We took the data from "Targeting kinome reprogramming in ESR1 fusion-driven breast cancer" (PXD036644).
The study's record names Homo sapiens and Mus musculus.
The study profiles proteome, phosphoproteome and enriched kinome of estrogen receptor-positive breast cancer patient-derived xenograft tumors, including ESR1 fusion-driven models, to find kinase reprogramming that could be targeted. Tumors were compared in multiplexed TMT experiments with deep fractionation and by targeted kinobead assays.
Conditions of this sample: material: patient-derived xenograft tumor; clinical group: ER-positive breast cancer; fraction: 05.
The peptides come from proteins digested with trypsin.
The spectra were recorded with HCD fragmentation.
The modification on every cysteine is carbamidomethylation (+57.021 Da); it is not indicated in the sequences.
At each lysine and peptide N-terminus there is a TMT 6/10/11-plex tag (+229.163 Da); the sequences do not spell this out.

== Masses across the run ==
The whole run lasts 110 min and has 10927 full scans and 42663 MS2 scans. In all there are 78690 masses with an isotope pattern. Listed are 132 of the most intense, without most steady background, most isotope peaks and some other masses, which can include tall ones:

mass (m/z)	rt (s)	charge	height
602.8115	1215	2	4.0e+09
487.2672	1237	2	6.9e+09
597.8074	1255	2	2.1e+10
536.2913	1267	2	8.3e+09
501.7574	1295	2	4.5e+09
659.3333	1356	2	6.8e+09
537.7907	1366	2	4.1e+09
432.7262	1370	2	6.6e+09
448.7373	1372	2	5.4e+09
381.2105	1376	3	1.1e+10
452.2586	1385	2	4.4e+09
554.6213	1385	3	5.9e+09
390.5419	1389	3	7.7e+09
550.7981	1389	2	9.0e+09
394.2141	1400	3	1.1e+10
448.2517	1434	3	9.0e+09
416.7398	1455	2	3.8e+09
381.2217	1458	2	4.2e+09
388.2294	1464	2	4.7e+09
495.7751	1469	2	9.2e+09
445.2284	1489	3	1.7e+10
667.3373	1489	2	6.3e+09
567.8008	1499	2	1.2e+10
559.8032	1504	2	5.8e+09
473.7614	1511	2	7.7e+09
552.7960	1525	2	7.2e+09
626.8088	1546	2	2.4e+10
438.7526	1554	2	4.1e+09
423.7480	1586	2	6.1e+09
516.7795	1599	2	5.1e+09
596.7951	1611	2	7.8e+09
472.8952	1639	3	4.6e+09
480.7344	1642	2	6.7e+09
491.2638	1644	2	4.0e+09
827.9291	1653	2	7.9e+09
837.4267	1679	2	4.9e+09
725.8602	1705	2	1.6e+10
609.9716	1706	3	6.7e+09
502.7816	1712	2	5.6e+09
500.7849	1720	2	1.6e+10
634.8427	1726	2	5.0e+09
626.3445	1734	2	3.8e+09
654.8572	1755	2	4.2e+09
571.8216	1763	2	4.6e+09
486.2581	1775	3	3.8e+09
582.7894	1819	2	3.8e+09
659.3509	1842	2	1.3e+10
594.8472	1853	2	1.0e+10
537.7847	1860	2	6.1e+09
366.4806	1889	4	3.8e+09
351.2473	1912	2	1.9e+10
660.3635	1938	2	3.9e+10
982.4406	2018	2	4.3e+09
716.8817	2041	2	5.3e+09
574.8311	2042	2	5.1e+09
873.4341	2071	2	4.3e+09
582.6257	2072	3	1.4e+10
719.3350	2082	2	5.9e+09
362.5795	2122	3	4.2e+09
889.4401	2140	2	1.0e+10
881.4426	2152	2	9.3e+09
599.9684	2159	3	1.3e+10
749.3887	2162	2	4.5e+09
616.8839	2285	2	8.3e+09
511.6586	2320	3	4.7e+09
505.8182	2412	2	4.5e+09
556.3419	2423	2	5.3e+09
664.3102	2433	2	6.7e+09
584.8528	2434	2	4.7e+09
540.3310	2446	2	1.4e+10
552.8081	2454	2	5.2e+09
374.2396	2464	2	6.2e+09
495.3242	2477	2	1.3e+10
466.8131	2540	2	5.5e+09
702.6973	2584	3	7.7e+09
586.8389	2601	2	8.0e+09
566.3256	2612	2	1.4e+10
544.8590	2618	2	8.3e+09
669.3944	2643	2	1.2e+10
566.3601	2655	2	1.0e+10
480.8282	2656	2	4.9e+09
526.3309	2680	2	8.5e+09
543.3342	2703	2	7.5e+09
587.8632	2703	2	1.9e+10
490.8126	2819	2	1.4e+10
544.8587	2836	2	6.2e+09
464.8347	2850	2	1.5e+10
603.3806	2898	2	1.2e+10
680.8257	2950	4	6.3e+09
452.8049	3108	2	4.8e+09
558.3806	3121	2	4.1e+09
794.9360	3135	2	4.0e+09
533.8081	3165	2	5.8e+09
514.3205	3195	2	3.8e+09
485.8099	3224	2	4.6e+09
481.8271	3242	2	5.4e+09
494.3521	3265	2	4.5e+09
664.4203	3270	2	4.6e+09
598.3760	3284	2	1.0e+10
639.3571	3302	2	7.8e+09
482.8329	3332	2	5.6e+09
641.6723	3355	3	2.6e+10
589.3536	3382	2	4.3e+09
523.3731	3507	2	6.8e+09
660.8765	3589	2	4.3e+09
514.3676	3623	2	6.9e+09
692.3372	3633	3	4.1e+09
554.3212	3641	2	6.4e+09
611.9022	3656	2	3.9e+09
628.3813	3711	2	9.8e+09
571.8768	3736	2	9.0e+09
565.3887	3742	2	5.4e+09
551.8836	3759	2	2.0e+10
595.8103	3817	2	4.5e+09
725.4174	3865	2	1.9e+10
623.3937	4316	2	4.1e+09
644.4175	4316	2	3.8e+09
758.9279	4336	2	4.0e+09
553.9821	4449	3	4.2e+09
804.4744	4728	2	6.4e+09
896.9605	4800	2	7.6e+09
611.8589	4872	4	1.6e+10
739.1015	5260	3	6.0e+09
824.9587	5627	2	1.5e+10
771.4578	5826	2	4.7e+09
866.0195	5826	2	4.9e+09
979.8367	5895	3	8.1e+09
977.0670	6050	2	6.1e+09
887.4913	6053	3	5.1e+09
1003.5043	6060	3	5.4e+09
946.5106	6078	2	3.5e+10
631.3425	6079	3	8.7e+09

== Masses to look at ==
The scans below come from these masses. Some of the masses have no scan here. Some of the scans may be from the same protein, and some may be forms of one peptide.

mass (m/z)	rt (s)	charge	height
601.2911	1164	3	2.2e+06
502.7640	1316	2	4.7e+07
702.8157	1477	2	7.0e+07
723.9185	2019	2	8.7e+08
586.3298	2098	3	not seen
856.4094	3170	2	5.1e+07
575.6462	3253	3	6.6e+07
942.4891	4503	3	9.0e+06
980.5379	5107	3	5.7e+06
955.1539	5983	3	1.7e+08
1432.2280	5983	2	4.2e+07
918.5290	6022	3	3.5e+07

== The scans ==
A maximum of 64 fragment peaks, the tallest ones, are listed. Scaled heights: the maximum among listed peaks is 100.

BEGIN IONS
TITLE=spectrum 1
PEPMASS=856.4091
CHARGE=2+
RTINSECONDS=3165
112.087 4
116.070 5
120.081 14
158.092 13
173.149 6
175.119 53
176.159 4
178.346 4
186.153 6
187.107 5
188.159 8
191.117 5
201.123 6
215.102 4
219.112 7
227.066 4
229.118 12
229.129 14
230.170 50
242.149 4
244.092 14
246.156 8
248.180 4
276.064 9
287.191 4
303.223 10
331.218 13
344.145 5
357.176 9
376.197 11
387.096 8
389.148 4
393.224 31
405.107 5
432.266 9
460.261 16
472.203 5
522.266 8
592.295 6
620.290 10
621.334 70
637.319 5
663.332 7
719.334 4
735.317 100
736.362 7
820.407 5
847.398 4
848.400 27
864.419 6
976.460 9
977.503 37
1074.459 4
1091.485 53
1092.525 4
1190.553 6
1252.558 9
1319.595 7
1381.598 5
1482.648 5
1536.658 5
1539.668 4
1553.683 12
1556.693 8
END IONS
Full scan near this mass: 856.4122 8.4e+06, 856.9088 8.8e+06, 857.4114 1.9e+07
Ions assigned: y1 +R at 175.119 | y2 +A at 246.156 | y3 +F at 393.224 | y4 +E at 522.266 | y5 +V at 621.334 | y6 +D at 736.362 | y7 +Q at 864.419 | y8 +I at 977.503 | y9 +D at 1092.525 | y10 +C at 1252.558 | y11 +E at 1381.598 | b1 +T at 331.218 | b2 +E at 460.261 | b3 +C at 620.290 | b4 +D at 735.317 | b5 +I at 848.400 | b6 +Q at 976.460 | b7 +D at 1091.485 | b8 +V at 1190.553 | b9 +E at 1319.595 | y1-NH3 at 158.092 | y2-NH3 at 229.129 | y3-NH3 at 376.197 | y6-NH3 at 719.334 | b7-NH3 at 1074.459 | a1 at 303.223 | a2 at 432.266 | a3 at 592.295 | a5 at 820.407 | prec-H2O++ at 847.398 | internal DV-CO at 187.107 | internal FA-CO at 191.117 | internal DI-CO at 201.123 | internal DV at 215.102 | internal FA at 219.112 | internal DI at 229.118 | internal IQ at 242.149 | internal QD at 244.092 | internal CD at 276.064 | internal DVE at 344.145 | internal DIQ at 357.176 | internal ECD-H2O at 387.096 | internal CDI at 389.148 | internal ECD at 405.107 | internal DIQD at 472.203 | imm. R-NH3 at 112.087 | imm. F at 120.081 | cleaved tag at 230.170
First choice: TECDIQDVEFAR
Assignment confidence: 99%
Also possible: nothing close

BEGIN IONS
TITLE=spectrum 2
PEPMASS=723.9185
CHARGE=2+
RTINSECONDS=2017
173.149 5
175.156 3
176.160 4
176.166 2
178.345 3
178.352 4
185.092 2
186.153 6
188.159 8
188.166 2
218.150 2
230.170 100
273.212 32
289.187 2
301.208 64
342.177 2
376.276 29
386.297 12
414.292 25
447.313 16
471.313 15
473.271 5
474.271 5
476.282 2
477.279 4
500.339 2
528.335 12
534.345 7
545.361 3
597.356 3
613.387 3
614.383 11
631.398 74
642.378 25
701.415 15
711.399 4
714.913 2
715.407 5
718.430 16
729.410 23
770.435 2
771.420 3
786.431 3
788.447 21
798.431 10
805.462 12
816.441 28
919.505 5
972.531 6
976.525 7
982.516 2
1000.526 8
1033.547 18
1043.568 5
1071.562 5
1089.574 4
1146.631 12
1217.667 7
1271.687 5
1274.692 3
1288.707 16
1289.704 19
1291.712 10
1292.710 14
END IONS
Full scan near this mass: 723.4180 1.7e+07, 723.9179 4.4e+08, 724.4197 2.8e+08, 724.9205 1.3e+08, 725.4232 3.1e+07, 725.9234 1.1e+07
Ions assigned: y1 +K at 376.276 | y2 +A at 447.313 | y6 at 919.505 | y7 +G at 976.525 | y8 +G at 1033.547 | y9 +L at 1146.631 | b1 +A at 301.208 | b2 +L at 414.292 | b3 +G at 471.313 | b4 +G at 528.335 | b8 at 1000.526 | b9 +A at 1071.562 | b8-H2O at 982.516 | a1 at 273.212 | a2 at 386.297 | a4 at 500.339 | a8 at 972.531 | a9 at 1043.568 | prec-H2O++ at 714.913 | prec-NH3++ at 715.407 | cleaved tag at 230.170
First choice: ALGGEDDLAK
Assignment confidence: 90%
Also possible: nothing close

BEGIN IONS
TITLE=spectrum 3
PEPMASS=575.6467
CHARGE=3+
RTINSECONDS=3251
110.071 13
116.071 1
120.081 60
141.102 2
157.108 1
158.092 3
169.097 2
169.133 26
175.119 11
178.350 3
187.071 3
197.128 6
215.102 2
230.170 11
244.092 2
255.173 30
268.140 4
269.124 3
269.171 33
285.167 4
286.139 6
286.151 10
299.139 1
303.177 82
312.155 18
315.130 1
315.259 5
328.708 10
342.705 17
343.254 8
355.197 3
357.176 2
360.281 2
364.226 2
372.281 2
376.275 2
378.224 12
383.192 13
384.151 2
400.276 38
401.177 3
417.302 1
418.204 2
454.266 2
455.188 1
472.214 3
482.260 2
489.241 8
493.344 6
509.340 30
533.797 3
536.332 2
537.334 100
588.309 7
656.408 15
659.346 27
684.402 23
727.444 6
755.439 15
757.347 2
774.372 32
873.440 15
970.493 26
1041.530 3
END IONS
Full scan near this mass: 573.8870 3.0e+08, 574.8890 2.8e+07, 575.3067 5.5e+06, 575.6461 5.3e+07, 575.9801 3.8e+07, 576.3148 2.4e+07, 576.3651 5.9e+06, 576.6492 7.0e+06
Ions assigned: y1 +R at 175.119 | y2 +Q at 303.177 | y3 +D at 418.204 | y4 +A at 489.241 | y5 +V at 588.309 | y6 +A at 659.346 | y7 +D at 774.372 | y8 +V at 873.440 | y9 +P at 970.493 | y10 +A at 1041.530 | b1 +L at 343.254 | b2 +G at 400.276 | b3 +H at 537.334 | b3++ at 269.171 | b4 +F at 684.402 | b4++ at 342.705 | b5 +A at 755.439 | b5++ at 378.224 | b8++ +PVD at 533.797 | y1-H2O at 157.108 | y1-NH3 at 158.092 | y2-H2O at 285.167 | y2-NH3 at 286.151 | y3-NH3 at 401.177 | y4-NH3 at 472.214 | y7-NH3 at 757.347 | a1 at 315.259 | a2 at 372.281 | a3 at 509.340 | a4 at 656.408 | a5 at 727.444 | internal AP-CO at 141.102 | internal AP at 169.097 | internal PV-CO at 169.133 | internal DA at 187.071 | internal PV at 197.128 | internal VD at 215.102 | internal DQ at 244.092 | internal VDA at 286.139 | internal PVD at 312.155 | internal ADQ at 315.130 | internal DAVA at 357.176 | internal APVD at 383.192 | internal PVDAV at 482.260 | imm. H at 110.071 | imm. F at 120.081 | cleaved tag at 230.170
First choice: LGHFAPVDAVADQR
Assignment confidence: 99%
Also possible: nothing close

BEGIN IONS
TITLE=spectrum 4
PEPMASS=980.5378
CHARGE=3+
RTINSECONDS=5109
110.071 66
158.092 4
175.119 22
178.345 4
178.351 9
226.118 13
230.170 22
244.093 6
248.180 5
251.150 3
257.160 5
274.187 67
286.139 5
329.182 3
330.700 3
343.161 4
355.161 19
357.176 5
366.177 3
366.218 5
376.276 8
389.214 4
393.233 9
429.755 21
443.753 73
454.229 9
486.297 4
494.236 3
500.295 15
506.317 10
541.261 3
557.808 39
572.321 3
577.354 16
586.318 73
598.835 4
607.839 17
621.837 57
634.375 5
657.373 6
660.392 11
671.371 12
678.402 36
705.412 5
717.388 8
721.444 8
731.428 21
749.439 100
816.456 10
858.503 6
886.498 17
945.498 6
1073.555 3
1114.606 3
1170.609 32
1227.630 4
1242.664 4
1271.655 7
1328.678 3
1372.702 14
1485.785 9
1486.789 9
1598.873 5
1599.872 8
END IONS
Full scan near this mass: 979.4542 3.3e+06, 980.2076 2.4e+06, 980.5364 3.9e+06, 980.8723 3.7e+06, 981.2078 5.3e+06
Ions assigned: y1 +R at 175.119 | y2 +V at 274.187 | y3 +D at 389.214 | y6 +SLQ at 717.388 | y7 +V at 816.456 | y8 +E at 945.498 | y9 +Q at 1073.555 | y10 +P at 1170.609 | y11 +T at 1271.655 | y12 +T at 1372.702 | y13 +I at 1485.785 | y14 +I at 1598.873 | b1 +Y at 393.233 | b2 +L at 506.317 | b3 +A at 577.354 | b4 +T at 678.402 | b5 +A at 749.439 | b6 +H at 886.498 | b6++ at 443.753 | b7++ +I at 500.295 | b8 +D at 1114.606 | b8++ at 557.808 | b9++ +G at 586.318 | b10 +A at 1242.664 | b10++ at 621.837 | b11++ +V at 671.371 | y1-NH3 at 158.092 | y2-NH3 at 257.160 | b4-H2O at 660.392 | b5-H2O at 731.428 | a5 at 721.444 | a6 at 858.503 | internal PQ at 226.118 | internal QD at 244.093 | internal HI at 251.150 | internal IDG at 286.139 | internal SLQ at 329.182 | internal QDV at 343.161 | internal PQE at 355.161 | internal QEV at 357.176 | internal HID at 366.177 | internal PQEV at 454.229 | internal PQEVS at 541.261 | imm. H at 110.071 | cleaved tag at 230.170 | y13 isotope at 1486.789 | y14 isotope at 1599.872
First choice: YLATAHIDGAVIITTPQEVSLQDVR
Assignment confidence: 99%
Also possible: nothing close

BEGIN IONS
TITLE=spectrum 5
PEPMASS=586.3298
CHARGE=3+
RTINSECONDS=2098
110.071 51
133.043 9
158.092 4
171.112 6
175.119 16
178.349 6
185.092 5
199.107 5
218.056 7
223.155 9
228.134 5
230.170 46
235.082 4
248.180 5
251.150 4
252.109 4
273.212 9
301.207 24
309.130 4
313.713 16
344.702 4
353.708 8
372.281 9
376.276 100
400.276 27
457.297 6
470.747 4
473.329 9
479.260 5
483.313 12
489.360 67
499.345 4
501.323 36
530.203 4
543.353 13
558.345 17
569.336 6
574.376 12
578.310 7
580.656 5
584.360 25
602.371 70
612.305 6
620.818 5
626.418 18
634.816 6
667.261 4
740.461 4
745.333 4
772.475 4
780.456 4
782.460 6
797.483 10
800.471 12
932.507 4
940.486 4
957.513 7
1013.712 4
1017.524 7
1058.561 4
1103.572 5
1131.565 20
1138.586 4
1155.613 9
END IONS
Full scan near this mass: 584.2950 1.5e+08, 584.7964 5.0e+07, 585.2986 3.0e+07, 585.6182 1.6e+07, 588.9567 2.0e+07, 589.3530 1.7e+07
Ions assigned: y1 +K at 376.276 | y2 +I at 489.360 | y3 +H at 626.418 | y3++ at 313.713 | y4 +N at 740.461 | y5 +G at 797.483 | y6 +C at 957.513 | y6++ at 479.260 | y7 +T at 1058.561 | y8 +P at 1155.613 | y8++ at 578.310 | b1 +A at 301.207 | b2 +V at 400.276 | b3 +T at 501.323 | b4 +T at 602.371 | b6 +PT at 800.471 | b8 +CG at 1017.524 | b9 +N at 1131.565 | b10++ +H at 634.816 | y5-NH3 at 780.456 | y6-NH3 at 940.486 | y6-NH3++ at 470.747 | y8-NH3 at 1138.586 | b3-H2O at 483.313 | b4-H2O at 584.360 | b6-H2O at 782.460 | a1 at 273.212 | a2 at 372.281 | a3 at 473.329 | a4 at 574.376 | a6 at 772.475 | a9 at 1103.572 | prec-NH3+++ at 580.656 | internal TP-CO at 171.112 | internal TP at 199.107 | internal HI-CO at 223.155 | internal HI at 251.150 | internal NH at 252.109 | internal GNH at 309.130 | internal PTCGN at 530.203 | internal PTCGNH at 667.261 | imm. H at 110.071 | imm. C(cam) at 133.043 | cleaved tag at 230.170
First choice: AVTTPTCGNHIK
Assignment confidence: 99%
Also possible: nothing close

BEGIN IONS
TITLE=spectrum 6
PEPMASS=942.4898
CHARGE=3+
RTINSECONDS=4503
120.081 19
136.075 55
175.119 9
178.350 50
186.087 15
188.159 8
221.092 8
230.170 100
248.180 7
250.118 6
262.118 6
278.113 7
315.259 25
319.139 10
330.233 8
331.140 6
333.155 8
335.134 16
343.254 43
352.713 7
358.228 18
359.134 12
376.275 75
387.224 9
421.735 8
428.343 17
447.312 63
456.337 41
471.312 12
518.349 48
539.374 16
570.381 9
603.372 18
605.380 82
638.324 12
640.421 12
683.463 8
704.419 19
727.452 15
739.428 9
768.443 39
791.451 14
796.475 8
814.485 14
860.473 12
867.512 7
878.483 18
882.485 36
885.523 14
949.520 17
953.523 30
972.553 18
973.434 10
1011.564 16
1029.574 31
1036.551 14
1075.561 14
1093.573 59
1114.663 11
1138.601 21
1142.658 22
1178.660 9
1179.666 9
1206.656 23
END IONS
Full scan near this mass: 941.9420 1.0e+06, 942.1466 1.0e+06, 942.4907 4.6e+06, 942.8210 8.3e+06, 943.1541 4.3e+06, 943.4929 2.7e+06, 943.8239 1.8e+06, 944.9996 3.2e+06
Ions assigned: y1 +K at 376.275 | y2 +A at 447.312 | y3 +A at 518.349 | y4 +S at 605.380 | y5 +Y at 768.443 | y6 +N at 882.485 | y7 +A at 953.523 | y9 +GQ at 1138.601 | b1 +I at 343.254 | b2 +I at 456.337 | b3 +M[Oxidation] at 603.372 | b4 +T at 704.419 | b5 +S at 791.451 | b6 +S at 878.483 | b7 +A at 949.520 | b8 +S at 1036.551 | b9 +G at 1093.573 | b10 +I at 1206.656 | b3-CH4SO at 539.374 | b4-CH4SO at 640.421 | b5-CH4SO at 727.452 | b6-CH4SO at 814.485 | b6-H2O at 860.473 | b7-CH4SO at 885.523 | b8-CH4SO at 972.553 | b9-CH4SO at 1029.574 | b9-H2O at 1075.561 | b10-CH4SO at 1142.658 | a1 at 315.259 | a2 at 428.343 | a10 at 1178.660 | internal GQ at 186.087 | internal YG at 221.092 | internal NY-CO at 250.118 | internal NF at 262.118 | internal NY at 278.113 | internal GNF at 319.139 | internal FGQ at 333.155 | internal YGN at 335.134 | imm. F at 120.081 | imm. Y at 136.075 | cleaved tag at 230.170 | a10 isotope at 1179.666
First choice: IIM[Oxidation]TSSASGIYGNFGQANYSAAK
Assignment confidence: 90%
Also possible: ILM[Oxidation]TSSASGIYGNFGQANYSAAK (5%)

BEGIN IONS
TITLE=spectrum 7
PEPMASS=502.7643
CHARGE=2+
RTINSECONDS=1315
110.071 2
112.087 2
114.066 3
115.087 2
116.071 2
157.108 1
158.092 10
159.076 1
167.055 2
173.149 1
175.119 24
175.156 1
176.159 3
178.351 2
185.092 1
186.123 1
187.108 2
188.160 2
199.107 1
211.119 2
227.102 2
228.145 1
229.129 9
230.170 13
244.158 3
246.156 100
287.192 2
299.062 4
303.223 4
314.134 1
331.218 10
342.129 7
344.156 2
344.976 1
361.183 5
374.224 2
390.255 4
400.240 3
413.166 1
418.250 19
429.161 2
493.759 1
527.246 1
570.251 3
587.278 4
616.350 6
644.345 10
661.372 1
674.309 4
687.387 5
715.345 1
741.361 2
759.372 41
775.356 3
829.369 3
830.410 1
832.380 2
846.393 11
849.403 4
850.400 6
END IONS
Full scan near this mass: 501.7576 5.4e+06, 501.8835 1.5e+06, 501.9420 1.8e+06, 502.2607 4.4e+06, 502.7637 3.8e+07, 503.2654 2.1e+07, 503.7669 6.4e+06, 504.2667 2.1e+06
Ions assigned: y1 +R at 175.119 | y2 +A at 246.156 | y3 +D at 361.183 | y5 +PE at 587.278 | y6 +S at 674.309 | b1 +T at 331.218 | b2 +S at 418.250 | b4 +PE at 644.345 | b5 +D at 759.372 | b6 +A at 830.410 | y1-H2O at 157.108 | y1-NH3 at 158.092 | y2-H2O at 228.145 | y2-NH3 at 229.129 | y3-NH3 at 344.156 | y5-NH3 at 570.251 | b2-H2O at 400.240 | b5-H2O at 741.361 | a1 at 303.223 | a2 at 390.255 | a4 at 616.350 | prec-H2O++ at 493.759 | internal SP at 185.092 | internal PE-CO at 199.107 | internal PE at 227.102 | internal SPE at 314.134 | internal PED at 342.129 | internal PEDA at 413.166 | internal SPED at 429.161 | imm. R-NH3 at 112.087 | cleaved tag at 230.170
First choice: TSPEDAR
Assignment confidence: 98%
Also possible: nothing close

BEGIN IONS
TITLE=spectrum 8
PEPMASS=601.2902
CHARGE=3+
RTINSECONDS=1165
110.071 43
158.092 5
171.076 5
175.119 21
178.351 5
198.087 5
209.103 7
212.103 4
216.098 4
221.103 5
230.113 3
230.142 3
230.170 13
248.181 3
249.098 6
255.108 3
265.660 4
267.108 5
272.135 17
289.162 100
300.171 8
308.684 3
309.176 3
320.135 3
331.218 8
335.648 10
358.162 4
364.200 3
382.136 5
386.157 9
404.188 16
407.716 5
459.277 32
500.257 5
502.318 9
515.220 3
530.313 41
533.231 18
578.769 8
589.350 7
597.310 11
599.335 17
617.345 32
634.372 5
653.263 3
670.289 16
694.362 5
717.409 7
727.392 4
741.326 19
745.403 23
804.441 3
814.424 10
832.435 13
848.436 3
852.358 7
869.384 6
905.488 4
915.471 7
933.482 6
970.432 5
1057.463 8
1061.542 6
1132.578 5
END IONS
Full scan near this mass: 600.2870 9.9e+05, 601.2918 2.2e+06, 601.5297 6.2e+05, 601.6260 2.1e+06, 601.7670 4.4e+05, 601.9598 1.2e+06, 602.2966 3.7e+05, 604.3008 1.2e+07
Ions assigned: y1 +R at 175.119 | y2 +N at 289.162 | y3 +N[Deamidated] at 404.188 | y4 +E at 533.231 | y5 +H at 670.289 | y5++ at 335.648 | y6 +A at 741.326 | y7 +Q at 869.384 | y8 +T at 970.432 | y9 +S at 1057.463 | b1 +T at 331.218 | b2 +Q at 459.277 | b3 +A at 530.313 | b4 +S at 617.345 | b5 +Q at 745.403 | b6 +S at 832.435 | b7 +T at 933.482 | b8 +Q at 1061.542 | b9 +A at 1132.578 | y1-NH3 at 158.092 | y2-NH3 at 272.135 | y4-H2O at 515.220 | y5-NH3 at 653.263 | y7-NH3 at 852.358 | b4-H2O at 599.335 | b5-H2O at 727.392 | b6-H2O at 814.424 | b7-H2O at 915.471 | a3 at 502.318 | a4 at 589.350 | a5 at 717.409 | a6 at 804.441 | a7 at 905.488 | internal SQ-H2O at 198.087 | internal AH at 209.103 | internal TQ-H2O at 212.103 | internal SQ at 216.098 | internal TQ at 230.113 | internal HE-H2O at 249.098 | internal HE at 267.108 | internal HEN[Deamidated] at 382.136 | imm. H at 110.071 | cleaved tag at 230.170
First choice: TQASQSTQAHEN[Deamidated]NR
Assignment confidence: 99%
Also possible: nothing close

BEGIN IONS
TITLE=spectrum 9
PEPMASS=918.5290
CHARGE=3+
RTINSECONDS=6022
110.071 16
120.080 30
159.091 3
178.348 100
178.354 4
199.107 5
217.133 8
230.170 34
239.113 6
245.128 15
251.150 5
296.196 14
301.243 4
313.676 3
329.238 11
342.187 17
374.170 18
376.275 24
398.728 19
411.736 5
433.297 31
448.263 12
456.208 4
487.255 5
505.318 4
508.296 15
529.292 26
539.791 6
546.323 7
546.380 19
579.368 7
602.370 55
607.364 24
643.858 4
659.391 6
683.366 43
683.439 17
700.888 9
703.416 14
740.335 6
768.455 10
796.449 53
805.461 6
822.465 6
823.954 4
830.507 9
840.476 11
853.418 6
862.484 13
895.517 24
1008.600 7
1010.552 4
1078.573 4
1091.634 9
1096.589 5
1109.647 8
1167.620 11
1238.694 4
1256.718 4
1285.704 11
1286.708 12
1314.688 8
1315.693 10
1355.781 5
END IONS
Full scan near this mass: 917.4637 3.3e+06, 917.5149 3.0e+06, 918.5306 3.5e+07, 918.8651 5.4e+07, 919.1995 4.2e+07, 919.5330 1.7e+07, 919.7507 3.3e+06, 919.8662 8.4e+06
Ions assigned: y1 +K at 376.275 | y2 +G at 433.297 | y3 +L at 546.380 | y4 +H at 683.439 | y5 +F at 830.507 | y9 at 1285.704 | b3 +ANN at 529.292 | b5 +PG at 683.366 | b6 +I at 796.449 | b7 +V at 895.517 | b8 +L at 1008.600 | b9 +T at 1109.647 | b10 +F at 1256.718 | b11 +V at 1355.781 | b9-H2O at 1091.634 | a6 at 768.455 | internal PTEQ at 456.208 | internal PTEQFH at 740.335 | imm. H at 110.071 | imm. F at 120.080 | cleaved tag at 230.170 | y9 isotope at 1286.708
First choice: ANNPGIVLTFVLPTEQFHLGK
Assignment confidence: 99%
Also possible: nothing close

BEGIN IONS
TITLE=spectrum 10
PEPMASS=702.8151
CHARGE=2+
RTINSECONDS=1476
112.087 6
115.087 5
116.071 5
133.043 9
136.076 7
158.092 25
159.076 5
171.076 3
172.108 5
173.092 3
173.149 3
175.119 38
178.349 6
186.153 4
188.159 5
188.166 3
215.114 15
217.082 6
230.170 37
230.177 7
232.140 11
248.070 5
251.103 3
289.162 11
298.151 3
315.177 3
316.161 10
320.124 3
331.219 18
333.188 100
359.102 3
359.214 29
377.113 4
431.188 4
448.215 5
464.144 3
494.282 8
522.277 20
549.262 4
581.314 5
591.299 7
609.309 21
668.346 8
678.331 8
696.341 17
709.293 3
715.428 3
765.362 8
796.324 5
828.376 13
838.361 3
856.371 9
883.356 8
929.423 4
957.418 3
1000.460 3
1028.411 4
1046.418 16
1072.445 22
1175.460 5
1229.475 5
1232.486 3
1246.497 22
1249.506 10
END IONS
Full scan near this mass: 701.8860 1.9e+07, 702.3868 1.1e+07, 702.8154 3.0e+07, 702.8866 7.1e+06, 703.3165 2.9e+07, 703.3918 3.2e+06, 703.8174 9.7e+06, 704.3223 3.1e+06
Ions assigned: y1 +R at 175.119 | y2 +G at 232.140 | y3 +T at 333.188 | y4 +D at 448.215 | y5 +T at 549.262 | y6 +C at 709.293 | y7 +S at 796.324 | y8 +S at 883.356 | y9 +Y at 1046.418 | b1 +E at 359.214 | b2 +Y at 522.277 | b3 +S at 609.309 | b4 +S at 696.341 | b5 +C at 856.371 | b6 +T at 957.418 | b7 +D at 1072.445 | y1-NH3 at 158.092 | y2-NH3 at 215.114 | y3-H2O at 315.177 | y3-NH3 at 316.161 | y4-NH3 at 431.188 | y9-H2O at 1028.411 | b3-H2O at 591.299 | b4-H2O at 678.331 | b5-H2O at 838.361 | a1 at 331.219 | a2 at 494.282 | a3 at 581.314 | a4 at 668.346 | a5 at 828.376 | a6 at 929.423 | internal TG at 159.076 | internal TD at 217.082 | internal SC at 248.070 | internal YS at 251.103 | internal CTD-H2O at 359.102 | internal CTD at 377.113 | internal SCTD at 464.144 | imm. R-NH3 at 112.087 | imm. C(cam) at 133.043 | imm. Y at 136.076 | cleaved tag at 230.170
First choice: EYSSCTDTGR
Assignment confidence: 99%
Also possible: nothing close

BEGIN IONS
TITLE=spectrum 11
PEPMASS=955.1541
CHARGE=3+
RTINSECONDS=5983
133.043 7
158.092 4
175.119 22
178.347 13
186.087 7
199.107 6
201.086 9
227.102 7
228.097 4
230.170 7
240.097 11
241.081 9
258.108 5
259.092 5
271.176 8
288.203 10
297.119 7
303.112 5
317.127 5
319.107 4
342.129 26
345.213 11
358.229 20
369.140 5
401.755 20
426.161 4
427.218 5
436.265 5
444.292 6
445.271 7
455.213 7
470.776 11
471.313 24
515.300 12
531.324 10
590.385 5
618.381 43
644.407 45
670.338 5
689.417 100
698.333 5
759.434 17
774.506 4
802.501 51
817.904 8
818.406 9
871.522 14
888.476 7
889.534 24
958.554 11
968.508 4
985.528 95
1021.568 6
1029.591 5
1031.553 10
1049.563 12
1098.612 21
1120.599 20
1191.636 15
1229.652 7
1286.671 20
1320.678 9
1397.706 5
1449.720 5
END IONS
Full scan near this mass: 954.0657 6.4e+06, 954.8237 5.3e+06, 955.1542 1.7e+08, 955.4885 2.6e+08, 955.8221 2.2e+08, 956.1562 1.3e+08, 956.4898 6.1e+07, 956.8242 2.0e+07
Ions assigned: y1 +R at 175.119 | y2 +I at 288.203 | y4 +GV at 444.292 | y5 +S at 531.324 | y6 +L at 644.407 | y7 +D at 759.434 | y8 +E at 888.476 | y9 +P at 985.528 | y10 +L at 1098.612 | y11 +M at 1229.652 | y12 +G at 1286.671 | b1 +Q at 358.229 | b2 +L at 471.313 | b3 +F at 618.381 | b4 +A at 689.417 | b5 +L at 802.501 | b6 +S at 889.534 | b7 +C at 1049.563 | b8 +A at 1120.599 | b9 +A at 1191.636 | b10 +E at 1320.678 | b11 +E at 1449.720 | y1-NH3 at 158.092 | y2-NH3 at 271.176 | y9-NH3 at 968.508 | y13-NH3 at 1397.706 | b6-H2O at 871.522 | b7-H2O at 1031.553 | a3 at 590.385 | a5 at 774.506 | a7 at 1021.568 | internal QG at 186.087 | internal PE-CO at 199.107 | internal AE at 201.086 | internal PE at 227.102 | internal EQ-H2O at 240.097 | internal EE-H2O at 241.081 | internal EQ at 258.108 | internal EE at 259.092 | internal CAA at 303.112 | internal QGM at 317.127 | internal SCA at 319.107 | internal PED at 342.129 | internal LPED at 455.213 | imm. C(cam) at 133.043 | cleaved tag at 230.170
First choice: QLFALSCAAEEQGMLPEDLSGVIR
Assignment confidence: 99%
Also possible: nothing close

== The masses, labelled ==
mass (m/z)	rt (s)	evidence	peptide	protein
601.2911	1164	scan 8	TQASQSTQAHEN[Deamidated]NR	Coro7
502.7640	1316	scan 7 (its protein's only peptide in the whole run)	TSPEDAR	CPTP (rests on one peptide)
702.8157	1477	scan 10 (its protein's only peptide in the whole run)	EYSSCTDTGR	Mmp2 (rests on one peptide)
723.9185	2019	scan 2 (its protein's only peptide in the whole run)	ALGGEDDLAK	Mtmr12 (rests on one peptide)
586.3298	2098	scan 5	AVTTPTCGNHIK	Coro7
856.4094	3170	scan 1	TECDIQDVEFAR	Coro7
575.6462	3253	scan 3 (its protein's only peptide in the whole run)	LGHFAPVDAVADQR	RIOX1 (rests on one peptide)
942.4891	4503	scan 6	IIM[Oxidation]TSSASGIYGNFGQANYSAAK	HSD17B4
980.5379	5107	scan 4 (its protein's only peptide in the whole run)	YLATAHIDGAVIITTPQEVSLQDVR	NUBP1 (rests on one peptide)
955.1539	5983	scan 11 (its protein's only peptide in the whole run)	QLFALSCAAEEQGMLPEDLSGVIR	Gnai2 (rests on one peptide)
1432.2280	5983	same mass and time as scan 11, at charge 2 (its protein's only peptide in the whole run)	QLFALSCAAEEQGMLPEDLSGVIR	Gnai2 (rests on one peptide)
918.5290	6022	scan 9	ANNPGIVLTFVLPTEQFHLGK	DDX56

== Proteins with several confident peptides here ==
- Scans 1, 5 and 8: 3 peptides of Coronin-7 (Coro7, Q9D2V7, Mus musculus). These scans cover residues 28-39, 201-214 and 785-796 of its 922 residues.